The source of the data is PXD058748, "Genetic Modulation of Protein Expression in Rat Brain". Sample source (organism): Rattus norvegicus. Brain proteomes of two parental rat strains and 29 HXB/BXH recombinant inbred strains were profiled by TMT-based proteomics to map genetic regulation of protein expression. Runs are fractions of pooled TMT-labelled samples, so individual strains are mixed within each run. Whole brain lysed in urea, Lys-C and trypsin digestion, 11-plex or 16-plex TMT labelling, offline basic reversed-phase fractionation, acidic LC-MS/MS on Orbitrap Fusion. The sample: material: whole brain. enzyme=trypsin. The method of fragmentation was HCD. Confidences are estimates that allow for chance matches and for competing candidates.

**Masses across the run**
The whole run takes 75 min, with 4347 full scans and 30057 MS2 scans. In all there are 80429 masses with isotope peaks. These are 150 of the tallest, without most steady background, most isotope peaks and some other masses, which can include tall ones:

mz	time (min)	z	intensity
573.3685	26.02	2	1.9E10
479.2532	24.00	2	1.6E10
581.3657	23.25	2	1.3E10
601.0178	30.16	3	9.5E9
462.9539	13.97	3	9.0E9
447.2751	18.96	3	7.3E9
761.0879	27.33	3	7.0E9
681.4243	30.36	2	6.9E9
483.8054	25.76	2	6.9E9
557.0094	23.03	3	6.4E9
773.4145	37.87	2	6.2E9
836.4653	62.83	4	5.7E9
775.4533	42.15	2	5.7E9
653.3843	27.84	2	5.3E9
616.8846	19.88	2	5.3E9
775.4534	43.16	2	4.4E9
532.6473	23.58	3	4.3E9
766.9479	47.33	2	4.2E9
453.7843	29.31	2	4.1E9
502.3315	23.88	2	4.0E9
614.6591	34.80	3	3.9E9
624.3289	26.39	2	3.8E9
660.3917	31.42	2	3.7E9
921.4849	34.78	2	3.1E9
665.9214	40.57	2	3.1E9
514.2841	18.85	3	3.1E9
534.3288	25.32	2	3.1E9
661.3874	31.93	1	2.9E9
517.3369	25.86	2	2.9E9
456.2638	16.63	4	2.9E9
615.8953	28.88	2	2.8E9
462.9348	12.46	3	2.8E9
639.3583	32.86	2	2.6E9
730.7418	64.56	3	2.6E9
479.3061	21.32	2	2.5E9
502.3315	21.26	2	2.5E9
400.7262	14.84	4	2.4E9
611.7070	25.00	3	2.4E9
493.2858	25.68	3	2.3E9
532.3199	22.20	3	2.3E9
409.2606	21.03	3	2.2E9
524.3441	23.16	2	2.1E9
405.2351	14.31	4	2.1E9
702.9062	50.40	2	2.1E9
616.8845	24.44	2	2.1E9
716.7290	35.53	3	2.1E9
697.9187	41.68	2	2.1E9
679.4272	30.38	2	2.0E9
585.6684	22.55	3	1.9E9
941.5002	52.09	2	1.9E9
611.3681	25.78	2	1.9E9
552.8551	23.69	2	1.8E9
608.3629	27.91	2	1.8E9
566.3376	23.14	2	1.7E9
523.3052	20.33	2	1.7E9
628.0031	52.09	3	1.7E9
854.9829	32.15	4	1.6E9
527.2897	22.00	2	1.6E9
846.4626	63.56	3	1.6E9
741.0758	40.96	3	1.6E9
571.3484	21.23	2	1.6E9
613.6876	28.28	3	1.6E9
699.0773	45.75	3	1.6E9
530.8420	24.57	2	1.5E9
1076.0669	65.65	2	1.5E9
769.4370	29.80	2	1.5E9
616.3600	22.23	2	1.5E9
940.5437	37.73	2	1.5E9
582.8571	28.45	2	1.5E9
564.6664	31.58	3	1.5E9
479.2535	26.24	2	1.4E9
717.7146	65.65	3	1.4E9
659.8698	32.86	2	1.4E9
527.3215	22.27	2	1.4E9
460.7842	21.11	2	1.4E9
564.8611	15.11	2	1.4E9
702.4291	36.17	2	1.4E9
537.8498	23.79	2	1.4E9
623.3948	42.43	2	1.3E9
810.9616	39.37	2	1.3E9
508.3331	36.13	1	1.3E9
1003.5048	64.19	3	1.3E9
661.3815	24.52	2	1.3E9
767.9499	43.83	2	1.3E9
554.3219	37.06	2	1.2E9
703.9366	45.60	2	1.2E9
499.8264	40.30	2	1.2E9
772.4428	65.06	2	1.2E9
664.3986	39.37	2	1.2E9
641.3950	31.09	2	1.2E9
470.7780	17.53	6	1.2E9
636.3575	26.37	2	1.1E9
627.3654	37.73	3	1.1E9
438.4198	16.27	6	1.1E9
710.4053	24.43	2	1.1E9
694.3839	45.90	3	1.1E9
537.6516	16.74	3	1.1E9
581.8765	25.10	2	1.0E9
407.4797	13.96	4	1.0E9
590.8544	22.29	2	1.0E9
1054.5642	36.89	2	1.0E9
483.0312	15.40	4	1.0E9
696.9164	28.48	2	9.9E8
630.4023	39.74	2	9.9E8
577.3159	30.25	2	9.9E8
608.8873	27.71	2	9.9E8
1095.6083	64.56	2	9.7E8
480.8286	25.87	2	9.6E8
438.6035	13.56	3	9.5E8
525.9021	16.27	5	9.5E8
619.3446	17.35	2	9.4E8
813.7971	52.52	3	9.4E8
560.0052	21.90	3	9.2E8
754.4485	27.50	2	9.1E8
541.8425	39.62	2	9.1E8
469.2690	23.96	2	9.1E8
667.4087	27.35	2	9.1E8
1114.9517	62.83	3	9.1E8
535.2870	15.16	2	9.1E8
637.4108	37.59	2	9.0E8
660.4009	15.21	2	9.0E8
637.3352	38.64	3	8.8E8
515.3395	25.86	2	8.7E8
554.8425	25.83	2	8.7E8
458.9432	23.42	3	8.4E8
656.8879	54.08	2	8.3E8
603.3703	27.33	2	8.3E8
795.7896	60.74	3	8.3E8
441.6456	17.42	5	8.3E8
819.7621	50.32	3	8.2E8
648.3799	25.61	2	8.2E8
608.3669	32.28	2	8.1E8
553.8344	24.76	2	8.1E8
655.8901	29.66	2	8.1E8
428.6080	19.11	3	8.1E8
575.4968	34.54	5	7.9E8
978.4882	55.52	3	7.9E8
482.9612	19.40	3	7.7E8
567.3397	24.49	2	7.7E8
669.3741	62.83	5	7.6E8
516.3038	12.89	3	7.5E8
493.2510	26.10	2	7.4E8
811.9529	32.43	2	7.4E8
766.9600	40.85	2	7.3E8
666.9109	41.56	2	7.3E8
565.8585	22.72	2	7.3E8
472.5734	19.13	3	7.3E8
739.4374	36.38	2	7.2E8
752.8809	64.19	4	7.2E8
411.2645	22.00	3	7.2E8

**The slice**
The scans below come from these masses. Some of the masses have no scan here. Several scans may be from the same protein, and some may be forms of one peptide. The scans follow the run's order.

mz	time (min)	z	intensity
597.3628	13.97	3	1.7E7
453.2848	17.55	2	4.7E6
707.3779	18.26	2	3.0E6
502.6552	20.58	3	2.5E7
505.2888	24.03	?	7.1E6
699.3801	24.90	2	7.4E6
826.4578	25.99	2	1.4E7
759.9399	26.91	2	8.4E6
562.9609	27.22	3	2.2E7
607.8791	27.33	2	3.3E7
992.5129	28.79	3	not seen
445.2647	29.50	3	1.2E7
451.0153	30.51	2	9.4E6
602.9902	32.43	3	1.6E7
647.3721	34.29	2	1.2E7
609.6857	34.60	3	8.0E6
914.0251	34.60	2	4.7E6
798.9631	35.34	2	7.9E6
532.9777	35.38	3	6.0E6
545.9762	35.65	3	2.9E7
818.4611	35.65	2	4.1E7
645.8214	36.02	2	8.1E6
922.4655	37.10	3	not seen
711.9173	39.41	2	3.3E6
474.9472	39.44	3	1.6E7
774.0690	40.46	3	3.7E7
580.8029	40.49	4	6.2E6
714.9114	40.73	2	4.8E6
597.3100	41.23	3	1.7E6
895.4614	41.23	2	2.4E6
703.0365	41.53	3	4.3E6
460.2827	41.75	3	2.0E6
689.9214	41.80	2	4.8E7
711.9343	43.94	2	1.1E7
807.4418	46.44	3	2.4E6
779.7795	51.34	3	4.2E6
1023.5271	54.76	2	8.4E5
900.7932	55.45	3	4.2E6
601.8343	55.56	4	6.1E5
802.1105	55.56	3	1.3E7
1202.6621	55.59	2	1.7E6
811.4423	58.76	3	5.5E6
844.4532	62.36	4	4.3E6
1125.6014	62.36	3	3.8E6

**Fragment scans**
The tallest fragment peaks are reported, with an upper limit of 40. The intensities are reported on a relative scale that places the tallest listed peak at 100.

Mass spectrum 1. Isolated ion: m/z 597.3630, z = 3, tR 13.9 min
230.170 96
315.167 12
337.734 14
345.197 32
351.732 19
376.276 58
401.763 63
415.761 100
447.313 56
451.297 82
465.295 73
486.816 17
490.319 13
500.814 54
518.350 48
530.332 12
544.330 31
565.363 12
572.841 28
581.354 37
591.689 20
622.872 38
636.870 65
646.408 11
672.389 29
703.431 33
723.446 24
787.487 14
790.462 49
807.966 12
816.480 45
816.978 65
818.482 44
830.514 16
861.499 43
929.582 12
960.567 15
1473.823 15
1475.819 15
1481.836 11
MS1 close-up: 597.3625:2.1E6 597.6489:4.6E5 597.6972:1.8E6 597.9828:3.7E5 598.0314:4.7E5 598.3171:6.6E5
Matched peaks: 376.276: y1 +K[+229.1629]; 447.313: y2 +A; 518.350: y3 +A; 646.408: y4 +Q; 703.431: y5 +G; 790.462: y6 +S; 861.499: y7 +A; 960.567: y8 +V; 723.446: y10^2+ +K[+229.1629]Q; 345.197: b1 +[+229.1629]-D; 351.732: b2^2+ +K[+229.1629]; 830.514: b3 +Q; 415.761: b3^2+; 929.582: b4 +V; 465.295: b4^2+; 500.814: b5^2+ +A; 544.330: b6^2+ +S; 572.841: b7^2+ +G; 636.870: b8^2+ +Q; 672.389: b9^2+ +A; 591.689: p-NH3^3+; 315.167: internal VASG; 230.170: cleaved tag
Candidate peptides:
1. [+229.1629]-DK[+229.1629]QVASGQAAK[+229.1629]: firm, 99%
From: Microtubule-associated protein 6 (Map6, Q63560)

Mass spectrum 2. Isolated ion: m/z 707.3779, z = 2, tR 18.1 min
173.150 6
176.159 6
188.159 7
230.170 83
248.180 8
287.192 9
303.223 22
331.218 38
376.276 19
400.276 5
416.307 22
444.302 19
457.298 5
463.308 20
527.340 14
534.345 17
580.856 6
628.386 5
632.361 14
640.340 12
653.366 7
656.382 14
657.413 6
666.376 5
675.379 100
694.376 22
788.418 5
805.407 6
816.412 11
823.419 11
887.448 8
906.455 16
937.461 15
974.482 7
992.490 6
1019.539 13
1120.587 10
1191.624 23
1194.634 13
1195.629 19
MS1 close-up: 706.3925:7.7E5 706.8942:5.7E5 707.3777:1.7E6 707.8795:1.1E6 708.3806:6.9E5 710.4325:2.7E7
Matched peaks: 376.276: y1 +K[+229.1629]; 463.308: y2 +S; 534.345: y3 +A; 694.376: y4 +C[+57.0215]; 823.419: y5 +E; 331.218: b1 +[+229.1629]-T; 444.302: b2 +L; 805.407: y5-H2O; 906.455: y6-CH4SO; 1019.539: y7-CH4SO; 527.340: b3-CH4SO; 656.382: b4-CH4SO; 816.412: b5-CH4SO; 887.448: b6-CH4SO; 974.482: b7-CH4SO; 303.223: a1; 416.307: a2; 675.379: p-CH4SO^2+; 230.170: cleaved tag
Candidate peptides:
1. [+229.1629]-TLM[+15.9949]EC[+57.0215]ASK[+229.1629]: firm, 99%
From: tRNA methyltransferase 10 homolog C (Trmt10c, Q5U2R4)

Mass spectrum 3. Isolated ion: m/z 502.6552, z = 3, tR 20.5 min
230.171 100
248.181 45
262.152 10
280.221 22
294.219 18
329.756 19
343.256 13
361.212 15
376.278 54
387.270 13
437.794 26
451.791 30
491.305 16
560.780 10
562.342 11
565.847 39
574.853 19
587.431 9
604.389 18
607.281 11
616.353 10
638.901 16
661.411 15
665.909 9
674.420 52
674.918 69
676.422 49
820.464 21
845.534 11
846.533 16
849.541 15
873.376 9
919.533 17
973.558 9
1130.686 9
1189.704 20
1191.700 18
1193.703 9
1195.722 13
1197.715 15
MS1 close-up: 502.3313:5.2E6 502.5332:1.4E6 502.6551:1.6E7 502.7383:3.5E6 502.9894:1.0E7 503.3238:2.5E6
Matched peaks: 376.278: y1 +K[+229.1629]; 491.305: y2 +D; 604.389: y3 +L; 820.464: y5 +SE; 919.533: y6 +V; 587.431: b1 +[+229.1629]-K[+229.1629]; 294.219: b1^2+; 387.270: b3^2+ +VS; 451.791: b4^2+ +E; 1130.686: b6 +LD; 565.847: b6^2+; 230.171: cleaved tag
Candidate peptides:
1. [+229.1629]-K[+229.1629]VSELDK[+229.1629]: firm, 99%
From: Tyrosine 3-monooxygenase (Th, P04177)

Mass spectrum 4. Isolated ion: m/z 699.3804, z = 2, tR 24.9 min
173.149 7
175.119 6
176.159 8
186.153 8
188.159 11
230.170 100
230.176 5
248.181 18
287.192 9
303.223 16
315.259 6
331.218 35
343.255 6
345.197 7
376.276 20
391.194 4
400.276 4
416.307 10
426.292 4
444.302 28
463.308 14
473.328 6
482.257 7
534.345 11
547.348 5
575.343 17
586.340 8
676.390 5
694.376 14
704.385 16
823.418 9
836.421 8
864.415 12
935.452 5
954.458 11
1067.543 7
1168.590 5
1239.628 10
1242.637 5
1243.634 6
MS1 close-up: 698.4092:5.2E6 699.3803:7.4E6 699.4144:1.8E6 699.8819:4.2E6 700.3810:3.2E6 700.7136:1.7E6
Relative to scan 2, the neutral mass is about 15.99 Da lighter. Shared peaks include that scan's b1, b2, y1, y2, y3, y4 and y5.
Matched peaks: 376.276: y1 +K[+229.1629]; 463.308: y2 +S; 534.345: y3 +A; 694.376: y4 +C[+57.0215]; 823.418: y5 +E; 954.458: y6 +M; 1067.543: y7 +L; 331.218: b1 +[+229.1629]-T; 444.302: b2 +L; 575.343: b3 +M; 704.385: b4 +E; 864.415: b5 +C[+57.0215]; 935.452: b6 +A; 426.292: b2-H2O; 303.223: a1; 416.307: a2; 547.348: a3; 676.390: a4; 836.421: a5; 230.170: cleaved tag
Candidate peptides:
1. [+229.1629]-TLMEC[+57.0215]ASK[+229.1629]: firm, 99%
From: tRNA methyltransferase 10 homolog C (Trmt10c, Q5U2R4)

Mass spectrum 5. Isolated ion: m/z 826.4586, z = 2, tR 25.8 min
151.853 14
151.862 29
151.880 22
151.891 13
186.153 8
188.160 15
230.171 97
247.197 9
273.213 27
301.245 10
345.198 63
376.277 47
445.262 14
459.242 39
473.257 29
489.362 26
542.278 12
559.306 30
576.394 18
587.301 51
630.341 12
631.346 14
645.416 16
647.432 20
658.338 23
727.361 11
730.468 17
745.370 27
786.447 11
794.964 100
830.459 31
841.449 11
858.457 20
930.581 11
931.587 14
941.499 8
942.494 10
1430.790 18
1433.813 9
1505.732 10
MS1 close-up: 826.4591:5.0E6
Matched peaks: 376.277: y1 +K[+229.1629]; 489.362: y2 +L; 576.394: y3 +S; 647.432: y4 +A; 345.198: b1 +[+229.1629]-D; 473.257: b2 +Q; 587.301: b3 +N; 658.338: b4 +A; 745.370: b5 +S; 858.457: b6 +I; 730.468: y5-CH4SO; 930.581: y7-CH4SO; 727.361: b5-H2O; 941.499: b7-CH4SO; 445.262: a2; 559.306: a3; 630.341: a4; 830.459: a6; 230.171: cleaved tag; 942.494: b7-CH4SO iso1
Candidate peptides:
1. [+229.1629]-DQNASIM[+15.9949]ASLK[+229.1629]: firm, 99%
From: Microtubule-associated protein 6 (Map6, Q63560)

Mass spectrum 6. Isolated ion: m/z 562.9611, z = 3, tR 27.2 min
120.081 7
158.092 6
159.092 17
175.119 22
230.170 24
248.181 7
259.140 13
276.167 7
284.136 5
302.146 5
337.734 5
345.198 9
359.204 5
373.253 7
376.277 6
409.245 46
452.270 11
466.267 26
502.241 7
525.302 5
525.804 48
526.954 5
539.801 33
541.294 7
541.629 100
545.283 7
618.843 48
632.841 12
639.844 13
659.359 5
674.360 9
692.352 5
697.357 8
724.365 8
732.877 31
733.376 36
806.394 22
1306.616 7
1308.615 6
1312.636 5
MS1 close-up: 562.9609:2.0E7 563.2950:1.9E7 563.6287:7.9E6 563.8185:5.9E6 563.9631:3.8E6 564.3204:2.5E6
Matched peaks: 175.119: y1 +R; 276.167: y2 +T; 345.198: b1 +[+229.1629]-D; 409.245: b3^2+ +K[+229.1629]D; 466.267: b4^2+ +N; 539.801: b5^2+ +F; 632.841: b6^2+ +W; 158.092: y1-NH3; 259.140: y2-NH3; 359.204: y3-CH4SO; 545.283: y4-CH4SO; 692.352: y5-CH4SO; 806.394: y6-CH4SO; 697.357: b7-H2O^2+; 541.629: p-CH4SO^3+; 120.081: F immonium; 159.092: W immonium; 230.170: cleaved tag
Candidate peptides:
1. [+229.1629]-DK[+229.1629]DNFWM[+15.9949]TR: firm, 99%
From: Actin-related protein 2 (Actr2, Q5M7U6)

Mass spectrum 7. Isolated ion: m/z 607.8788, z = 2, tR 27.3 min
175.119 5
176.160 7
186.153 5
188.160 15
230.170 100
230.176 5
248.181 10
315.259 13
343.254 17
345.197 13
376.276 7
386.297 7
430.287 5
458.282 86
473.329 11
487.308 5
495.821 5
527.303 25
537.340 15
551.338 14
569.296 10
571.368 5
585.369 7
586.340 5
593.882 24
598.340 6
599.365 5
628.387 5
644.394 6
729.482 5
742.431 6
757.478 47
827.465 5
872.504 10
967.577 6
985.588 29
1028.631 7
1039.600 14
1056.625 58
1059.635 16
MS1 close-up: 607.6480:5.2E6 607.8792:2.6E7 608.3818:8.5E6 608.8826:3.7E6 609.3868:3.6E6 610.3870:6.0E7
Matched peaks: 376.276: y1 +K[+229.1629]; 473.329: y2 +P; 644.394: y4 +GN; 757.478: y5 +L; 345.197: b1 +[+229.1629]-D; 458.282: b2 +I; 571.368: b3 +L; 628.387: b4 +G; 742.431: b5 +N; 430.287: a2; 599.365: p-NH3^2+; 230.170: cleaved tag
Candidate peptides:
1. [+229.1629]-DILGNPK[+229.1629]: tentative, 60%
2. [+229.1629]-DLLGNPK[+229.1629]: speculative, 35%
From: Sterile alpha motif domain containing 9 like (Samd9l, A0A8I6AKY8)

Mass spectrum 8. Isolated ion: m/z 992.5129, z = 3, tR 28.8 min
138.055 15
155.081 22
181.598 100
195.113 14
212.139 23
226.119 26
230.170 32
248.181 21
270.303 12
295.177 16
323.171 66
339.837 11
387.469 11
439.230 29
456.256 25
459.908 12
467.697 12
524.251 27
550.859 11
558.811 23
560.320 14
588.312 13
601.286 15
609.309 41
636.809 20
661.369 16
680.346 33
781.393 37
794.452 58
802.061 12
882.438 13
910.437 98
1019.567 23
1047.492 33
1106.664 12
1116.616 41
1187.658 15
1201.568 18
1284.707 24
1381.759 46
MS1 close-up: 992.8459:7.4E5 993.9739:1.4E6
Matched peaks: 456.256: y4; 794.452: y8; 1019.567: y10 +PQ; 1116.616: y11 +P; 558.811: y11^2+; 1187.658: y12 +A; 1284.707: y13 +P; 1381.759: y14 +P; 609.309: b3 +[+229.1629]-YSE; 680.346: b4 +A; 781.393: b5 +T; 910.437: b6 +E; 1047.492: b7 +H; 524.251: b7^2+; 1201.568: b9 +PG; 601.286: b9^2+; 636.809: b10^2+ +A; 439.230: y4-NH3; 882.438: a6; 155.081: internal PG; 195.113: internal PP; 226.119: internal PQ; 323.171: internal PPQ; 588.312: internal PPQPPA; 230.170: cleaved tag
Candidate peptides:
1. [+229.1629]-YSEATEHPGAPPQPPAPPQPGLAPPSR: firm, 99%
From: Microtubule-associated protein 6 (Map6, Q63560)

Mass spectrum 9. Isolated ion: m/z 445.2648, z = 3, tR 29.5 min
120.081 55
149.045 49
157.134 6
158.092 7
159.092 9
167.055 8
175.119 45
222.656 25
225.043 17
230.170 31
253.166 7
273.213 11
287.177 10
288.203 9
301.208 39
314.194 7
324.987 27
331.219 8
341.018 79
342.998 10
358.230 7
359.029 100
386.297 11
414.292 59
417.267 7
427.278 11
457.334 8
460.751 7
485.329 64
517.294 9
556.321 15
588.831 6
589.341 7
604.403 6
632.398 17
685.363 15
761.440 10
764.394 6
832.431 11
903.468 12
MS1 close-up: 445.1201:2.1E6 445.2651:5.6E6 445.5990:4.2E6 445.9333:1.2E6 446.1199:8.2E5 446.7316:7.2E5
Matched peaks: 175.119: y1 +R; 331.219: y2 +R; 222.656: y3^2+ +L; 287.177: y4^2+ +E; 460.751: y7^2+ +AFE; 517.294: y8^2+ +L; 301.208: b1 +[+229.1629]-A; 414.292: b2 +L; 485.329: b3 +A; 632.398: b4 +F; 761.440: b5 +E; 158.092: y1-NH3; 314.194: y2-NH3; 427.278: y3-NH3; 556.321: y4-NH3; 685.363: y5-NH3; 832.431: y6-NH3; 903.468: y7-NH3; 273.213: a1; 386.297: a2; 457.334: a3; 604.403: a4; 120.081: F immonium; 230.170: cleaved tag
Candidate peptides:
1. [+229.1629]-ALAFEELRR: firm, 99%
From: Eukaryotic translation initiation factor 4 gamma 1 (Eif4g1, D3ZU13)

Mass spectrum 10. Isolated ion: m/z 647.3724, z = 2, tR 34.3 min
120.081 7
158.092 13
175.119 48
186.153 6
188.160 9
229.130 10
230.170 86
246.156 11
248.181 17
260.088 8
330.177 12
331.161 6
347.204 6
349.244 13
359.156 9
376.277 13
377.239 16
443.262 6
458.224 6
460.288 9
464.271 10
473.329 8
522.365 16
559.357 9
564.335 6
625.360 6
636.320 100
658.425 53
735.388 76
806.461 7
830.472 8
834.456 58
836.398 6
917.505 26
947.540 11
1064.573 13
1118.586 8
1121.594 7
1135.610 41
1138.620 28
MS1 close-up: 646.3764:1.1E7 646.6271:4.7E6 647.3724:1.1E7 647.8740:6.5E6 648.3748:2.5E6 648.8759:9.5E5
Matched peaks: 175.119: y1 +R; 246.156: y2 +A; 347.204: y3 +T; 460.288: y4 +L; 559.357: y5 +V; 658.425: y6 +V; 830.472: y8 +GD; 917.505: y9 +S; 377.239: b1 +[+229.1629]-F; 464.271: b2 +S; 636.320: b4 +GD; 735.388: b5 +V; 834.456: b6 +V; 947.540: b7 +L; 158.092: y1-NH3; 229.130: y2-NH3; 330.177: y3-NH3; 443.262: y4-NH3; 349.244: a1; 806.461: a6; 260.088: internal SGD; 359.156: internal SGDV; 120.081: F immonium; 230.170: cleaved tag
Candidate peptides:
1. [+229.1629]-FSGDVVLTAR: firm, 99%
From: Carbonyl reductase [NADPH] 3 (Cbr3, B2GV72)

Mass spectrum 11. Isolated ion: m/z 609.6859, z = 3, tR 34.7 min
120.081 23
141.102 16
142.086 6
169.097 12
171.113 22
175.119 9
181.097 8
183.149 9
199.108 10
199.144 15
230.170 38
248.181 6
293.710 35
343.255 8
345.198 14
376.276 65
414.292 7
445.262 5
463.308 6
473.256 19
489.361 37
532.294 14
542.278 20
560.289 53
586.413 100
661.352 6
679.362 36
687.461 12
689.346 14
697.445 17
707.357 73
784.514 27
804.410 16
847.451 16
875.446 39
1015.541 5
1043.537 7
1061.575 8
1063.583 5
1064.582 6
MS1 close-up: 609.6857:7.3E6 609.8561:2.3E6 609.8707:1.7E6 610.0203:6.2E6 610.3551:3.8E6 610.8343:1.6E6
Matched peaks: 376.276: y1 +K[+229.1629]; 489.361: y2 +L; 586.413: y3 +P; 293.710: y3^2+; 687.461: y4 +T; 784.514: y5 +P; 345.198: b1 +[+229.1629]-D; 473.256: b2 +Q; 560.289: b3 +S; 707.357: b4 +F; 804.410: b5 +P; 875.446: b6 +A; 1043.537: b8 +PA; 542.278: b3-H2O; 689.346: b4-H2O; 445.262: a2; 532.294: a3; 679.362: a4; 847.451: a6; 1015.541: a8; 141.102: internal PA-CO; 169.097: internal PA; 171.113: internal PT-CO; 181.097: internal PT-H2O; 199.108: internal PT; 120.081: F immonium; 230.170: cleaved tag
Candidate peptides:
1. [+229.1629]-DQSFPAPAPTPLK[+229.1629]: firm, 99%
From: Microtubule-associated protein 6 (Map6, Q63560)

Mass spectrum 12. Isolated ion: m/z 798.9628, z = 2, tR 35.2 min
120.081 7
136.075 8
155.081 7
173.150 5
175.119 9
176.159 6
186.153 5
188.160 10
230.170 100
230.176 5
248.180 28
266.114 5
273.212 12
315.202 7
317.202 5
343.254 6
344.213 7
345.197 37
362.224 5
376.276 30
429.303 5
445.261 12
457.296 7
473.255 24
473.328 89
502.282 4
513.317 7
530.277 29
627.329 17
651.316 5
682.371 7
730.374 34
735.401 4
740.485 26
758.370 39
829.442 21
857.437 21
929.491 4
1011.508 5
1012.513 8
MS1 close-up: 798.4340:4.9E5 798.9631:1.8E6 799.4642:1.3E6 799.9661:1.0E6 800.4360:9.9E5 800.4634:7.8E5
Matched peaks: 376.276: y1 +K[+229.1629]; 473.328: y2 +P; 740.485: y5 +PGL; 345.197: b1 +[+229.1629]-D; 473.255: b2 +Q; 530.277: b3 +G; 627.329: b4 +P; 758.370: b5 +M; 857.437: b6 +V; 1011.508: b8 +PG; 317.202: a1; 445.261: a2; 502.282: a3; 730.374: a5; 829.442: a6; 155.081: internal GP; 230.170: cleaved tag
Candidate peptides:
1. [+229.1629]-DQGPMVPGLPK[+229.1629]: firm, 99%
From: Microtubule-associated protein 6 (Map6, Q63560)

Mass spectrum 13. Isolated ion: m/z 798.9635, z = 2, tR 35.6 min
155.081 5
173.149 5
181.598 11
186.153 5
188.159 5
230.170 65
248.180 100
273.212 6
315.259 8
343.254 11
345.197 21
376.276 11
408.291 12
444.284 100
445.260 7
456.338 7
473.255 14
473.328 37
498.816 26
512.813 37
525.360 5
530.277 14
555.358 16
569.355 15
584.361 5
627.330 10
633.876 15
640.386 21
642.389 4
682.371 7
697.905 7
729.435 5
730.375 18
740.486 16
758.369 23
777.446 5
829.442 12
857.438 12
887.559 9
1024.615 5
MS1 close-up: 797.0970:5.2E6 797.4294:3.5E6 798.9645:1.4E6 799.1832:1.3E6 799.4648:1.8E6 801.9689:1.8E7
Same precursor as scan 12 and at about the same time. Shared peaks include scan 12's b2, b3, b4, b5, b6, y1, y2 and y5.
Matched peaks: 376.276: y1 +K[+229.1629]; 473.328: y2 +P; 740.486: y5 +PGL; 345.197: b1 +[+229.1629]-D; 473.255: b2 +Q; 530.277: b3 +G; 627.330: b4 +P; 758.369: b5 +M; 857.438: b6 +V; 445.260: a2; 730.375: a5; 829.442: a6; 230.170: cleaved tag
Candidate peptides:
1. [+229.1629]-DQGPMVPGLPK[+229.1629]: firm, 99%
From: Microtubule-associated protein 6 (Map6, Q63560)

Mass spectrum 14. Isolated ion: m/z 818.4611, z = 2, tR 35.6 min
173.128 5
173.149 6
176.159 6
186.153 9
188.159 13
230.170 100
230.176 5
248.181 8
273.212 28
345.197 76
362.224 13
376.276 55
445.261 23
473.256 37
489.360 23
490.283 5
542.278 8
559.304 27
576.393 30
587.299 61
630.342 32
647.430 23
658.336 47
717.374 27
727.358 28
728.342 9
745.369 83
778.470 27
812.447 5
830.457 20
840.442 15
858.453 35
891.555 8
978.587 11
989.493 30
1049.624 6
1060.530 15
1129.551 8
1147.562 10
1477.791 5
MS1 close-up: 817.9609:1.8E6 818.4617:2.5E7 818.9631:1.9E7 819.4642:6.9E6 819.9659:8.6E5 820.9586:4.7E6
Against scan 5, the neutral mass is about 16.00 Da lighter. Shared peaks include scan 5's b3, b4, b5, b6, y1, y2, y3 and y4.
Matched peaks: 376.276: y1 +K[+229.1629]; 489.360: y2 +L; 576.393: y3 +S; 647.430: y4 +A; 778.470: y5 +M; 891.555: y6 +I; 978.587: y7 +S; 1049.624: y8 +A; 345.197: b1 +[+229.1629]-D; 473.256: b2 +Q; 587.299: b3 +N; 658.336: b4 +A; 745.369: b5 +S; 858.453: b6 +I; 989.493: b7 +M; 1060.530: b8 +A; 1147.562: b9 +S; 727.358: b5-H2O; 728.342: b5-NH3; 840.442: b6-H2O; 1129.551: b9-H2O; 445.261: a2; 559.304: a3; 630.342: a4; 717.374: a5; 830.457: a6; 230.170: cleaved tag
Candidate peptides:
1. [+229.1629]-DQNASIMASLK[+229.1629]: firm, 99%
From: Microtubule-associated protein 6 (Map6, Q63560)

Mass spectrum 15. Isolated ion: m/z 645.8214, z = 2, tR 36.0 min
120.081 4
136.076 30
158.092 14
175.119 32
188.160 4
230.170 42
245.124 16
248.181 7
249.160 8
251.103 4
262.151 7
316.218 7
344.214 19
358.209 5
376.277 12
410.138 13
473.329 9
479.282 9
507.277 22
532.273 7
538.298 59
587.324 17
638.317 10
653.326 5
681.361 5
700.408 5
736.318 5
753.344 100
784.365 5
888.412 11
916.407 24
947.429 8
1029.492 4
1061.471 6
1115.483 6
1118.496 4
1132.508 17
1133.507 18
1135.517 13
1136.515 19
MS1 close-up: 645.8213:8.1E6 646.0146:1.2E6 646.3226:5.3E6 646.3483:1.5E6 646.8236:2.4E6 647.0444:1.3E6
Matched peaks: 175.119: y1 +R; 262.151: y2 +S; 538.298: y4 +YL; 653.326: y5 +D; 784.365: y6 +M; 947.429: y7 +Y; 344.214: b1 +[+229.1629]-N; 507.277: b2 +Y; 638.317: b3 +M; 753.344: b4 +D; 916.407: b5 +Y; 1029.492: b6 +L; 158.092: y1-NH3; 245.124: y2-NH3; 358.209: y3-NH3; 736.318: b4-NH3; 316.218: a1; 479.282: a2; 888.412: a5; 410.138: internal YMD; 136.076: Y immonium; 230.170: cleaved tag
Candidate peptides:
1. [+229.1629]-NYMDYLSR: firm, 99%
From: Exocyst complex component 1 (Exoc1, A0A8I5ZLJ5)

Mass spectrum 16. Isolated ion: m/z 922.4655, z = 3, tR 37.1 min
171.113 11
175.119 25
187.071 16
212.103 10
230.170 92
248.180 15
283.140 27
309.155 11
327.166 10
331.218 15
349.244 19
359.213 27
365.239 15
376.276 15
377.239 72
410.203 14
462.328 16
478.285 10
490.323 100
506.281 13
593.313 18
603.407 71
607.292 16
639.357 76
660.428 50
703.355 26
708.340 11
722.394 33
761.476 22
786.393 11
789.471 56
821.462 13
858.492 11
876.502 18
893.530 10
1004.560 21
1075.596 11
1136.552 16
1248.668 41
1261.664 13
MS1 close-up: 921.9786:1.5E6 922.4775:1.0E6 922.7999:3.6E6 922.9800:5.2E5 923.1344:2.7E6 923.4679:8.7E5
Matched peaks: 175.119: y1 +R; 703.355: y6; 377.239: b1 +[+229.1629]-F; 490.323: b2 +I; 603.407: b3 +I; 660.428: b4 +G; 789.471: b5 +E; 876.502: b6 +S; 1004.560: b7 +Q; 1075.596: b8 +A; 1261.664: b10 +GE; 639.357: y6-CH4SO; 786.393: y7-CH4SO; 858.492: b6-H2O; 349.244: a1; 462.328: a2; 761.476: a5; 171.113: internal IG; 187.071: internal GE; 283.140: internal PGQ; 309.155: internal QPT-H2O; 327.166: internal QPT; 230.170: cleaved tag
Candidate peptides:
1. [+229.1629]-FIIGESQAGEQPTQTVM[+15.9949]PGQVM[+15.9949]R: firm, 99%
From: Gephyrin (Gphn, Q03555)

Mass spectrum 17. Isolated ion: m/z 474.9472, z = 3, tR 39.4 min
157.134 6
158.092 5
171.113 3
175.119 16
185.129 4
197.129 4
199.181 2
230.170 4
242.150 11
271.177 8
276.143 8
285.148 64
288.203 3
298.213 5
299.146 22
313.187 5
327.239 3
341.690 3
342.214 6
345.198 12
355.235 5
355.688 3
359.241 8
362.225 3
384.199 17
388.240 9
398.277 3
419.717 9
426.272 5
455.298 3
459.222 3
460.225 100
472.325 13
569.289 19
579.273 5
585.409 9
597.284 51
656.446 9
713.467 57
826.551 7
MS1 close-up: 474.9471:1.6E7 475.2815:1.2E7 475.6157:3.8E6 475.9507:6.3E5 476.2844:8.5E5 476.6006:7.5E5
Matched peaks: 175.119: y1 +R; 288.203: y2 +L; 359.241: y3 +A; 472.325: y4 +L; 585.409: y5 +L; 656.446: y6 +A; 713.467: y7 +G; 826.551: y8 +I; 345.198: b1 +[+229.1629]-D; 460.225: b2 +D; 597.284: b3 +H; 299.146: b3^2+; 355.688: b4^2+ +I; 384.199: b5^2+ +G; 419.717: b6^2+ +A; 158.092: y1-NH3; 271.177: y2-NH3; 342.214: y3-NH3; 455.298: y4-NH3; 579.273: b3-H2O; 569.289: a3; 157.134: internal AL-CO; 171.113: internal IG; 185.129: internal AL; 242.150: internal IGA; 298.213: internal ALL; 355.235: internal IGAL; 230.170: cleaved tag
Candidate peptides:
1. [+229.1629]-DDHIGALLALR: firm, 99%
From: Exocyst complex component 3 (Exoc3, Q62825)

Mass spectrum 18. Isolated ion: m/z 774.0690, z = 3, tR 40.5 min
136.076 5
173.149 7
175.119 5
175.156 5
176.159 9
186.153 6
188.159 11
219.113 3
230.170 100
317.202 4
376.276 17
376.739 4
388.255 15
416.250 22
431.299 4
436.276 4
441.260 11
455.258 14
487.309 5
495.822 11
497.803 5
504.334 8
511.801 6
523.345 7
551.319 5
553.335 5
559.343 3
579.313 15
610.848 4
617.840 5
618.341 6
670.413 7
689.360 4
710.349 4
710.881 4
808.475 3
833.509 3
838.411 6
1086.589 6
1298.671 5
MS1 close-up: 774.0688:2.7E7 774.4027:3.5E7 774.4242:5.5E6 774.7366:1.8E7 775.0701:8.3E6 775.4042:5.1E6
Matched peaks: 376.276: y1 +K[+229.1629]; 504.334: y2 +Q; 431.299: y3^2+ +K[+229.1629]; 495.822: y4^2+ +E; 553.335: y5^2+ +D; 610.848: y6^2+ +D; 416.250: b1 +[+229.1629]-W; 579.313: b2 +Y; 710.349: b3 +M; 838.411: b4 +Q; 487.309: y2-NH3; 388.255: a1; 551.319: a2; 136.076: Y immonium; 230.170: cleaved tag
Candidate peptides:
1. [+229.1629]-WYMQFDDDEK[+229.1629]QK[+229.1629]: firm, 99%
From: AP-2 complex subunit sigma (Ap2s1, P62744)

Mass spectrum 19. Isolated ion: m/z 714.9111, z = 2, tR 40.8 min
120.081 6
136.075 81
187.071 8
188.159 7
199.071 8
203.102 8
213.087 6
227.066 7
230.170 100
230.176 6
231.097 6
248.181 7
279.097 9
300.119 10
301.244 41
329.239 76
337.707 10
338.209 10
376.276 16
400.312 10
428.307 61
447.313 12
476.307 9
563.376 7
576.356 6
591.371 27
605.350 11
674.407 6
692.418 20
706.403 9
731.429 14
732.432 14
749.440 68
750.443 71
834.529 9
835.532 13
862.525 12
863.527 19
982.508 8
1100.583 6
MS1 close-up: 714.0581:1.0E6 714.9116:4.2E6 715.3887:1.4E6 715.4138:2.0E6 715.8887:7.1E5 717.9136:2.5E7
Matched peaks: 376.276: y1 +K[+229.1629]; 447.313: y2 +A; 576.356: y3 +E; 1100.583: y7; 329.239: b1 +[+229.1629]-V; 476.307: b2 +F; 605.350: b3 +E; 706.403: b4 +T; 982.508: b6 +FE; 301.244: a1; 120.081: F immonium; 230.170: cleaved tag
Candidate peptides:
1. [+229.1629]-VFETFEAK[+229.1629]: firm, 99%
From: Tyrosine 3-monooxygenase (Th, P04177)

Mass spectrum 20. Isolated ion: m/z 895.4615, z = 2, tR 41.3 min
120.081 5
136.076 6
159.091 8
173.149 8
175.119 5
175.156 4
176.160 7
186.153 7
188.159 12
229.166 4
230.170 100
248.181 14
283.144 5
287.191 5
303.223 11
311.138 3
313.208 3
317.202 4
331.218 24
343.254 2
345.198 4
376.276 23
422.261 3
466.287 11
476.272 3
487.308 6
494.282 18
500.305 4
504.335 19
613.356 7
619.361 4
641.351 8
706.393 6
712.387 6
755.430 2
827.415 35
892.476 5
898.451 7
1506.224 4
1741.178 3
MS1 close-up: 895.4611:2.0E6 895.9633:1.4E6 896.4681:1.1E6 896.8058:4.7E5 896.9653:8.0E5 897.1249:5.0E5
Matched peaks: 376.276: y1 +K[+229.1629]; 504.335: y2 +Q; 619.361: y3 +D; 706.393: y4 +S; 892.476: y5 +W; 331.218: b1 +[+229.1629]-T; 494.282: b2 +Y; 641.351: b3 +F; 712.387: b4 +A; 827.415: b5 +D; 898.451: b6 +A; 487.308: y2-NH3; 476.272: b2-H2O; 303.223: a1; 466.287: a2; 613.356: a3; 283.144: internal YF-CO; 311.138: internal YF; 120.081: F immonium; 136.076: Y immonium; 159.091: W immonium; 230.170: cleaved tag
Candidate peptides:
1. [+229.1629]-TYFADAWSDQK[+229.1629]: firm, 99%
From: Dopamine beta-hydroxylase (Dbh, Q05754)

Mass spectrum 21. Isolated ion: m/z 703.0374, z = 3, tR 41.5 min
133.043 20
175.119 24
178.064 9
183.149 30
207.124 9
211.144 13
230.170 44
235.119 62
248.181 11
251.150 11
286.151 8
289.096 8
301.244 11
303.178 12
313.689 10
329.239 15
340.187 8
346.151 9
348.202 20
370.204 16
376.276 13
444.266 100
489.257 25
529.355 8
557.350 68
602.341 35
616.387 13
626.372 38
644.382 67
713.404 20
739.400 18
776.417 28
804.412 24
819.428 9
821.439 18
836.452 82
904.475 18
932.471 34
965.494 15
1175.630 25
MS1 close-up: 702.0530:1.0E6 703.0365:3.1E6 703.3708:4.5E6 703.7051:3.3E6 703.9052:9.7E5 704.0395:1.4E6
Matched peaks: 175.119: y1 +R; 303.178: y2 +Q; 489.257: y3 +W; 602.341: y4 +L; 739.400: y5 +H; 370.204: y5^2+; 836.452: y6 +P; 965.494: y7 +E; 1175.630: y9 +PL; 329.239: b1 +[+229.1629]-V; 444.266: b2 +D; 557.350: b3 +L; 644.382: b4 +S; 804.412: b5 +C[+57.0215]; 932.471: b6 +Q; 286.151: y2-NH3; 819.428: y6-NH3; 626.372: b4-H2O; 301.244: a1; 529.355: a3; 616.387: a4; 776.417: a5; 904.475: a6; 183.149: internal PL-CO; 207.124: internal PH-CO; 211.144: internal PL; 235.119: internal PH; 251.150: internal HL; 289.096: internal C[+57.0215]Q; 340.187: internal PLE; 348.202: internal PHL; 133.043: C(cam) immonium; 230.170: cleaved tag
Candidate peptides:
1. [+229.1629]-VDLSC[+57.0215]QPLEPHLWQR: firm, 99%
From: Sterile alpha motif domain containing 9 like (Samd9l, A0A8I6AKY8)

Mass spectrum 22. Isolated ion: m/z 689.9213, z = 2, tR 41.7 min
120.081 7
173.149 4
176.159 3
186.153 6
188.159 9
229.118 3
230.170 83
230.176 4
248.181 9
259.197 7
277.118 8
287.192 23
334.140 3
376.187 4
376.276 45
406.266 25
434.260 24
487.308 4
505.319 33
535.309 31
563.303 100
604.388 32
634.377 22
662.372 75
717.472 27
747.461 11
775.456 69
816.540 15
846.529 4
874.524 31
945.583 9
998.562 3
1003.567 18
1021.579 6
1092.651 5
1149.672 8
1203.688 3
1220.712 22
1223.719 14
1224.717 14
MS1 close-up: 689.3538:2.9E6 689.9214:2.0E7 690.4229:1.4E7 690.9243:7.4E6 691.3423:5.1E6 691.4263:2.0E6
Matched peaks: 376.276: y1 +K[+229.1629]; 505.319: y2 +E; 604.388: y3 +V; 717.472: y4 +L; 816.540: y5 +V; 945.583: y6 +E; 1092.651: y7 +F; 287.192: b1 +[+229.1629]-G; 434.260: b2 +F; 563.303: b3 +E; 662.372: b4 +V; 775.456: b5 +L; 874.524: b6 +V; 1003.567: b7 +E; 487.308: y2-H2O; 259.197: a1; 406.266: a2; 535.309: a3; 634.377: a4; 747.461: a5; 846.529: a6; 229.118: internal EV; 277.118: internal FE; 376.187: internal FEV; 120.081: F immonium; 230.170: cleaved tag
Candidate peptides:
1. [+229.1629]-GFEVLVEK[+229.1629]: firm, 99%
From: Phosphatidylinositol-3,5-bisphosphate 3-phosphatase MTMR2 (Mtmr2, A6JN73)

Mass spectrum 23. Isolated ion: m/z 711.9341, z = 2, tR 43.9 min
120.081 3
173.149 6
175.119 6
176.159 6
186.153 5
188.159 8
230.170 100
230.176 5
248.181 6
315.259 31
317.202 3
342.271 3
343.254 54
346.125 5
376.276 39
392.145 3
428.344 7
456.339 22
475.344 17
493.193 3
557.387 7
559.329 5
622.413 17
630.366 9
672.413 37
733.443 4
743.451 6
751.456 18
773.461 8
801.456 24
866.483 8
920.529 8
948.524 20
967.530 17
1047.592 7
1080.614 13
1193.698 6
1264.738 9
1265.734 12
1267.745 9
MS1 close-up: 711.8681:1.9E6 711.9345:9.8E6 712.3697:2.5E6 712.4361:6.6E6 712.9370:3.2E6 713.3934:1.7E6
Matched peaks: 376.276: y1 +K[+229.1629]; 475.344: y2 +V; 622.413: y3 +F; 751.456: y4 +E; 866.483: y5 +D; 967.530: y6 +T; 1080.614: y7 +I; 343.254: b1 +[+229.1629]-L; 456.339: b2 +I; 557.387: b3 +T; 672.413: b4 +D; 801.456: b5 +E; 948.524: b6 +F; 1047.592: b7 +V; 733.443: y4-H2O; 315.259: a1; 428.344: a2; 773.461: a5; 920.529: a6; 346.125: internal TDE; 392.145: internal DEF; 493.193: internal TDEF; 120.081: F immonium; 230.170: cleaved tag
Candidate peptides:
1. [+229.1629]-LITDEFVK[+229.1629]: firm, 99%
From: Melanoma-associated antigen D1 (Maged2, A0A0G2K8U1)

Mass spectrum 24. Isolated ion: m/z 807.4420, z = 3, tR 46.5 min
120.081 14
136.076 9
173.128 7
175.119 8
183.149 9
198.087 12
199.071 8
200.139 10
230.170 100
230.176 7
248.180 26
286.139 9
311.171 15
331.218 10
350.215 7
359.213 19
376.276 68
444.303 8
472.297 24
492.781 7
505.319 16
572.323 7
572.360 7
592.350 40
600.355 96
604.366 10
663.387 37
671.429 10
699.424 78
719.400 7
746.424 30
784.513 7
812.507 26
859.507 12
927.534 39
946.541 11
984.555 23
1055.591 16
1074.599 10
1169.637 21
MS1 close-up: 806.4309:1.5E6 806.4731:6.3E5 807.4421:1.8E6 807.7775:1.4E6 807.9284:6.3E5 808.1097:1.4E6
Matched peaks: 376.276: y1 +K[+229.1629]; 505.319: y2 +E; 592.350: y3 +S; 663.387: y4 +A; 359.213: b1 +[+229.1629]-E; 472.297: b2 +L; 600.355: b3 +Q; 699.424: b4 +V; 812.507: b5 +L; 927.534: b6 +D; 984.555: b7 +G; 1055.591: b8 +A; 1169.637: b9 +N; 746.424: y5-CH4SO; 859.507: y6-CH4SO; 946.541: y7-CH4SO; 1074.599: y8-CH4SO; 331.218: a1; 444.303: a2; 572.360: a3; 671.429: a4; 784.513: a5; 286.139: internal LDG; 230.170: cleaved tag
Candidate peptides:
1. [+229.1629]-ELQVLDGANIQSIM[+15.9949]ASEK[+229.1629]: firm, 99%
From: Exocyst complex component 1 (Exoc1, A0A8I5ZLJ5)

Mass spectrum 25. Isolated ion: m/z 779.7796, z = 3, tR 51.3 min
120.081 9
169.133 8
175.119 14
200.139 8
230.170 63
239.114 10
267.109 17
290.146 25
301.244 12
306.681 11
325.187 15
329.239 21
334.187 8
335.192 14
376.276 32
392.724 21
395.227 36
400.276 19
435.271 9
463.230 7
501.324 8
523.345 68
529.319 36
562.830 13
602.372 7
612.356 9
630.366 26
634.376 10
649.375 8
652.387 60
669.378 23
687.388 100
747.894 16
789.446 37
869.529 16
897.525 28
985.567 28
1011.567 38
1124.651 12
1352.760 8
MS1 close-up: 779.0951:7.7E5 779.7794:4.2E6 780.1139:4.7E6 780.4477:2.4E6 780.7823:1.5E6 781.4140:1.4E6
Matched peaks: 376.276: y1 +K[+229.1629]; 523.345: y2 +F; 652.387: y3 +E; 789.446: y4 +H; 395.227: y4^2+; 985.567: y6 +PV; 329.239: b1 +[+229.1629]-V; 400.276: b2 +A; 529.319: b3 +E; 630.366: b4 +T; 687.388: b5 +G; 897.525: b7 +PL; 1011.567: b8 +N; 1124.651: b9 +L; 1352.760: b11 +ID; 634.376: y3-H2O; 612.356: b4-H2O; 669.378: b5-H2O; 301.244: a1; 501.324: a3; 602.372: a4; 869.529: a7; 239.114: internal HE-CO; 267.109: internal HE; 325.187: internal PLN; 334.187: internal PVH; 463.230: internal PVHE; 120.081: F immonium; 230.170: cleaved tag
Candidate peptides:
1. [+229.1629]-VAETGPLNLIDPVHEFK[+229.1629]: firm, 99%
From: Sterile alpha motif domain containing 9 like (Samd9l, A0A8I6AKY8)

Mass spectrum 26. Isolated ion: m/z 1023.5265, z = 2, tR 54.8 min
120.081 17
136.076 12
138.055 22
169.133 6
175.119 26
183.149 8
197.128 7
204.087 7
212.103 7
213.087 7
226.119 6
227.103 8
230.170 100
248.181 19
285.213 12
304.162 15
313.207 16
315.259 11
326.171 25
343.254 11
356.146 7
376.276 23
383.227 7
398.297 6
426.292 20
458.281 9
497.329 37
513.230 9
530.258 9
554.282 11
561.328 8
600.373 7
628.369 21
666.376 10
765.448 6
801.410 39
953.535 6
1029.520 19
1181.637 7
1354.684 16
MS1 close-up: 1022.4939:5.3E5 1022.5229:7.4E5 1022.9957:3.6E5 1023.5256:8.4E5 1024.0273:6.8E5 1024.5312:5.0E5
Matched peaks: 175.119: y1 +R; 304.162: y2 +E; 530.258: y4 +PE; 801.410: y7 +ALS; 1029.520: y9 +LD; 1354.684: y12 +PLD; 561.328: b3 +[+229.1629]-M[+15.9949]LA; 513.230: y4-NH3; 426.292: b2-CH4SO; 497.329: b3-CH4SO; 628.369: b4-CH4SO; 953.535: b7-CH4SO; 1181.637: b9-CH4SO; 326.171: internal PLD; 356.146: internal PEE; 554.282: internal PLDLD; 230.170: cleaved tag
Candidate peptides:
1. [+229.1629]-M[+15.9949]LAMPLDLDALSPEER: good, 90%
From: Mitochondrial ribosomal protein L55 (Predicted), isoform CRA_a (Mrpl55, A6HEY4)

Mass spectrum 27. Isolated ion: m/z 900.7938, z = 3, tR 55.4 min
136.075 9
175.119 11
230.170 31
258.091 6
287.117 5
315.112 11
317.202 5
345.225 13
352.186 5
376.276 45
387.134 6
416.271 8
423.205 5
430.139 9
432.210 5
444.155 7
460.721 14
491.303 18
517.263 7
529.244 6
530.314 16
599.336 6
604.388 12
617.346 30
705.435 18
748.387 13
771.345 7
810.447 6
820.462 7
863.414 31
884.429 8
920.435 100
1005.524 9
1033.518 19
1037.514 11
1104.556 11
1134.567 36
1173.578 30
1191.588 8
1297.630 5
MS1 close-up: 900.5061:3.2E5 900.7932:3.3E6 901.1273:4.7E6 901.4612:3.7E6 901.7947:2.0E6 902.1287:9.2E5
Matched peaks: 376.276: y1 +K[+229.1629]; 491.303: y2 +D; 604.388: y3 +L; 705.435: y4 +T; 820.462: y5 +D; 1037.514: y7 +GC[+57.0215]; 1134.567: y8 +P; 1297.630: y9 +Y; 317.202: b1 +[+229.1629]-S; 416.271: b2 +V; 530.314: b3 +N; 617.346: b4 +S; 748.387: b5 +M; 863.414: b6 +D; 920.435: b7 +G; 1033.518: b8 +L; 1104.556: b9 +A; 1191.588: b10 +S; 599.336: b4-H2O; 1173.578: b10-H2O; 1005.524: a8; 315.112: internal PGC[+57.0215]; 430.139: internal PGC[+57.0215]D; 136.075: Y immonium; 230.170: cleaved tag
Candidate peptides:
1. [+229.1629]-SVNSMDGLASVLYPGC[+57.0215]DTLDK[+229.1629]: firm, 99%
From: Fatty acid CoA ligase Acsl3 (Acsl3, Q63151)

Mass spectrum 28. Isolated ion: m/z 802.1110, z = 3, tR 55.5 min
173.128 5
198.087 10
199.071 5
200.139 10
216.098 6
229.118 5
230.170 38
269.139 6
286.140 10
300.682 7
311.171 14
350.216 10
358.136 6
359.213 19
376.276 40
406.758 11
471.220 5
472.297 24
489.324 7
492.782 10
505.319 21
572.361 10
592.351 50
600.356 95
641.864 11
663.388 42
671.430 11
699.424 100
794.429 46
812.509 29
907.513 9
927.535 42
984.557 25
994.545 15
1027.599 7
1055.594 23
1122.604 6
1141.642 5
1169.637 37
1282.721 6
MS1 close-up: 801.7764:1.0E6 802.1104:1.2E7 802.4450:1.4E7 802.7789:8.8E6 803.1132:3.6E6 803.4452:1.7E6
Relative to scan 24, this peptide measures about 15.99 Da lighter. Shared peaks include that scan's b6, b7, b8, b9, y1, y2, y3 and y4.
Matched peaks: 376.276: y1 +K[+229.1629]; 505.319: y2 +E; 592.351: y3 +S; 663.388: y4 +A; 794.429: y5 +M; 907.513: y6 +I; 994.545: y7 +S; 1122.604: y8 +Q; 359.213: b1 +[+229.1629]-E; 472.297: b2 +L; 600.356: b3 +Q; 699.424: b4 +V; 812.509: b5 +L; 927.535: b6 +D; 984.557: b7 +G; 1055.594: b8 +A; 1169.637: b9 +N; 1282.721: b10 +I; 572.361: a3; 671.430: a4; 1027.599: a8; 1141.642: a9; 198.087: internal QS-H2O; 216.098: internal QS; 229.118: internal LD; 286.140: internal LDG; 358.136: internal DGAN; 230.170: cleaved tag
Candidate peptides:
1. [+229.1629]-ELQVLDGANIQSIMASEK[+229.1629]: firm, 99%
From: Exocyst complex component 1 (Exoc1, A0A8I5ZLJ5)

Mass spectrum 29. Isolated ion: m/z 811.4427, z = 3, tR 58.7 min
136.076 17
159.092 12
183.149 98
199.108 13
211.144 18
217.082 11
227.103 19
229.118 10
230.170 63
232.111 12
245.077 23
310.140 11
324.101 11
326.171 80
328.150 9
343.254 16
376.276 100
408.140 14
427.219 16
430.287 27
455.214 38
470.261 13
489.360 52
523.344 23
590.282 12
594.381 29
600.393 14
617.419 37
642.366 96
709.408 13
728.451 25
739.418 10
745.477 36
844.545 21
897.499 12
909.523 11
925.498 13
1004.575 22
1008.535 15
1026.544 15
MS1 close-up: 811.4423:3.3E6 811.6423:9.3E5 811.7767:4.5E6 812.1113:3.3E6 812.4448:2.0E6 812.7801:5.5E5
Matched peaks: 376.276: y1 +K[+229.1629]; 523.344: y2 +F; 594.381: y3 +A; 709.408: y4 +D; 909.523: y6 +VT; 343.254: b1 +[+229.1629]-L; 430.287: b2 +S; 642.366: b4 +PD; 739.418: b5 +P; 925.498: b6 +W; 1026.544: b7 +T; 1008.535: b7-H2O; 897.499: a6; 310.140: internal PDP; 328.150: internal TPE; 159.092: W immonium; 230.170: cleaved tag
Candidate peptides:
1. [+229.1629]-LSPDPWTPETGLVTDAFK[+229.1629]: firm, 99%
From: Fatty acid CoA ligase Acsl3 (Acsl3, Q63151)

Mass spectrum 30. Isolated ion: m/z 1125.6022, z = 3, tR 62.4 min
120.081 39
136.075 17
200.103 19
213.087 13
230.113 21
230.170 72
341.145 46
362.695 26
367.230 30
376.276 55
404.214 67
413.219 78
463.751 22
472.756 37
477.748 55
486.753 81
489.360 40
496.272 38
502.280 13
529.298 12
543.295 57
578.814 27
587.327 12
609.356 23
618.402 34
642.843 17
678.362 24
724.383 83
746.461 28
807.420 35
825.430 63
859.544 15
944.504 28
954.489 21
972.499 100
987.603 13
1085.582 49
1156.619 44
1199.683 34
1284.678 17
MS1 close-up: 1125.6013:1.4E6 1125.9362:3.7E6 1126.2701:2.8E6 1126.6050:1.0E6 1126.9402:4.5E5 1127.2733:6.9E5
Matched peaks: 376.276: y1 +K[+229.1629]; 489.360: y2 +L; 618.402: y3 +E; 746.461: y4 +Q; 859.544: y5 +L; 987.603: y6 +Q; 1199.683: y8 +PD; 367.230: b1 +[+229.1629]-H; 496.272: b2 +E; 609.356: b3 +L; 724.383: b4 +D; 362.695: b4^2+; 825.430: b5 +T; 413.219: b5^2+; 972.499: b6 +F; 486.753: b6^2+; 1085.582: b7 +L; 543.295: b7^2+; 1156.619: b8 +A; 578.814: b8^2+; 1284.678: b9 +Q; 642.843: b9^2+; 678.362: b10^2+ +A; 807.420: b5-H2O; 404.214: b5-H2O^2+; 954.489: b6-H2O; 477.748: b6-H2O^2+; 944.504: a6; 200.103: internal AQ; 213.087: internal PD; 230.113: internal TQ; 341.145: internal PDQ; 120.081: F immonium; 136.075: Y immonium; 230.170: cleaved tag
Candidate peptides:
1. [+229.1629]-HELDTFLAQAVSTQLYEPDQLQELK[+229.1629]: firm, 99%
From: Family with sequence similarity 120 member C (Fam120c, A0A8I6A052)

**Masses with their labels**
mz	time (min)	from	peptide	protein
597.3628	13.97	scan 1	[+229.1629]-DK[+229.1629]QVASGQAAK[+229.1629]	Map6
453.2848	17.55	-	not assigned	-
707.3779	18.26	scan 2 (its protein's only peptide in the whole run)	[+229.1629]-TLM[+15.9949]EC[+57.0215]ASK[+229.1629]	Trmt10c (rests on one peptide)
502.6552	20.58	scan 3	[+229.1629]-K[+229.1629]VSELDK[+229.1629]	Th
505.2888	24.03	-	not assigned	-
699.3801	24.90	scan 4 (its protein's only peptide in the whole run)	[+229.1629]-TLMEC[+57.0215]ASK[+229.1629]	Trmt10c (rests on one peptide)
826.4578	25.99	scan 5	[+229.1629]-DQNASIM[+15.9949]ASLK[+229.1629]	Map6
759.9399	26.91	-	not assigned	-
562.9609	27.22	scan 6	[+229.1629]-DK[+229.1629]DNFWM[+15.9949]TR	Actr2
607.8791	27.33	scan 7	[+229.1629]-DILGNPK[+229.1629] (I or L uncertain)	Samd9l
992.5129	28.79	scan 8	[+229.1629]-YSEATEHPGAPPQPPAPPQPGLAPPSR	Map6
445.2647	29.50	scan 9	[+229.1629]-ALAFEELRR	Eif4g1
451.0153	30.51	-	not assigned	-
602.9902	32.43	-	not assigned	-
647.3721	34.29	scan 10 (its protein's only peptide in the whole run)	[+229.1629]-FSGDVVLTAR	Cbr3 (rests on one peptide)
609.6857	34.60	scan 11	[+229.1629]-DQSFPAPAPTPLK[+229.1629]	Map6
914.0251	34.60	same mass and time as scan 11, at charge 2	[+229.1629]-DQSFPAPAPTPLK[+229.1629]	Map6
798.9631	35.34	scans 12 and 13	[+229.1629]-DQGPMVPGLPK[+229.1629]	Map6
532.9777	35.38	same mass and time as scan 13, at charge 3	[+229.1629]-DQGPMVPGLPK[+229.1629]	Map6
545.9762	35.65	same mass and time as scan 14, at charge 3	[+229.1629]-DQNASIMASLK[+229.1629]	Map6
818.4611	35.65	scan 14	[+229.1629]-DQNASIMASLK[+229.1629]	Map6
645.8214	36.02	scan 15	[+229.1629]-NYMDYLSR	Exoc1
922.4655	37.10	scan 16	[+229.1629]-FIIGESQAGEQPTQTVM[+15.9949]PGQVM[+15.9949]R	Gphn
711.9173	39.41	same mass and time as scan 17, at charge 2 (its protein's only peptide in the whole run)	[+229.1629]-DDHIGALLALR	Exoc3 (rests on one peptide)
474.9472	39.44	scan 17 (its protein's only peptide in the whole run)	[+229.1629]-DDHIGALLALR	Exoc3 (rests on one peptide)
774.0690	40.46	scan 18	[+229.1629]-WYMQFDDDEK[+229.1629]QK[+229.1629]	Ap2s1
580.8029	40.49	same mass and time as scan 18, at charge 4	[+229.1629]-WYMQFDDDEK[+229.1629]QK[+229.1629]	Ap2s1
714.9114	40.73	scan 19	[+229.1629]-VFETFEAK[+229.1629]	Th
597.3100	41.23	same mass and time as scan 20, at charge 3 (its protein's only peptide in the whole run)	[+229.1629]-TYFADAWSDQK[+229.1629]	Dbh (rests on one peptide)
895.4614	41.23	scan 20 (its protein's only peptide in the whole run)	[+229.1629]-TYFADAWSDQK[+229.1629]	Dbh (rests on one peptide)
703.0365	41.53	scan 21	[+229.1629]-VDLSC[+57.0215]QPLEPHLWQR	Samd9l
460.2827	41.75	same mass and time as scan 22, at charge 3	[+229.1629]-GFEVLVEK[+229.1629]	Mtmr2
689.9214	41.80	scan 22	[+229.1629]-GFEVLVEK[+229.1629]	Mtmr2
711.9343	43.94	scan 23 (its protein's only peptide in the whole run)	[+229.1629]-LITDEFVK[+229.1629]	Maged2 (rests on one peptide)
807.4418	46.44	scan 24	[+229.1629]-ELQVLDGANIQSIM[+15.9949]ASEK[+229.1629]	Exoc1
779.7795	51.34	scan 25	[+229.1629]-VAETGPLNLIDPVHEFK[+229.1629]	Samd9l
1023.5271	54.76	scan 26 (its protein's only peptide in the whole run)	[+229.1629]-M[+15.9949]LAMPLDLDALSPEER	Mrpl55 (rests on one peptide)
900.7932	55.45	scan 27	[+229.1629]-SVNSMDGLASVLYPGC[+57.0215]DTLDK[+229.1629]	Acsl3
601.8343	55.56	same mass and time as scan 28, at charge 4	[+229.1629]-ELQVLDGANIQSIMASEK[+229.1629]	Exoc1
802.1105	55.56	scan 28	[+229.1629]-ELQVLDGANIQSIMASEK[+229.1629]	Exoc1
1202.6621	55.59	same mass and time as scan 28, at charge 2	[+229.1629]-ELQVLDGANIQSIMASEK[+229.1629]	Exoc1
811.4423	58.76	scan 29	[+229.1629]-LSPDPWTPETGLVTDAFK[+229.1629]	Acsl3
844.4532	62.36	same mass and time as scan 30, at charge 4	[+229.1629]-HELDTFLAQAVSTQLYEPDQLQELK[+229.1629]	Fam120c
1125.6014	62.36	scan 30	[+229.1629]-HELDTFLAQAVSTQLYEPDQLQELK[+229.1629]	Fam120c

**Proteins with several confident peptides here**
- Scans 1, 5, 8, 11, 12, 13 and 14: 5 peptides of Microtubule-associated protein 6 (Map6, Q63560). These scans cover residues 33-59, 574-584, 657-667, 756-768 and 791-801 of its 952 residues.
- Scans 3 and 19: 2 peptides of Tyrosine 3-monooxygenase (Th, P04177). These scans cover residues 103-110 and 170-176 of its 498 residues.
- Scans 7, 21 and 25: 3 peptides of Sterile alpha motif domain containing 9 like (Samd9l, A0A8I6AKY8). These scans cover residues 180-196, 347-353 and 495-509 of its 1574 residues.
- Scans 15, 24 and 28: 2 peptides of Exocyst complex component 1 (Exoc1, A0A8I5ZLJ5). These scans cover residues 202-219 and 434-441 of its 919 residues.
- Scans 27 and 29: 2 peptides of Fatty acid CoA ligase Acsl3 (Acsl3, Q63151). These scans cover residues 70-90 and 682-699 of its 720 residues.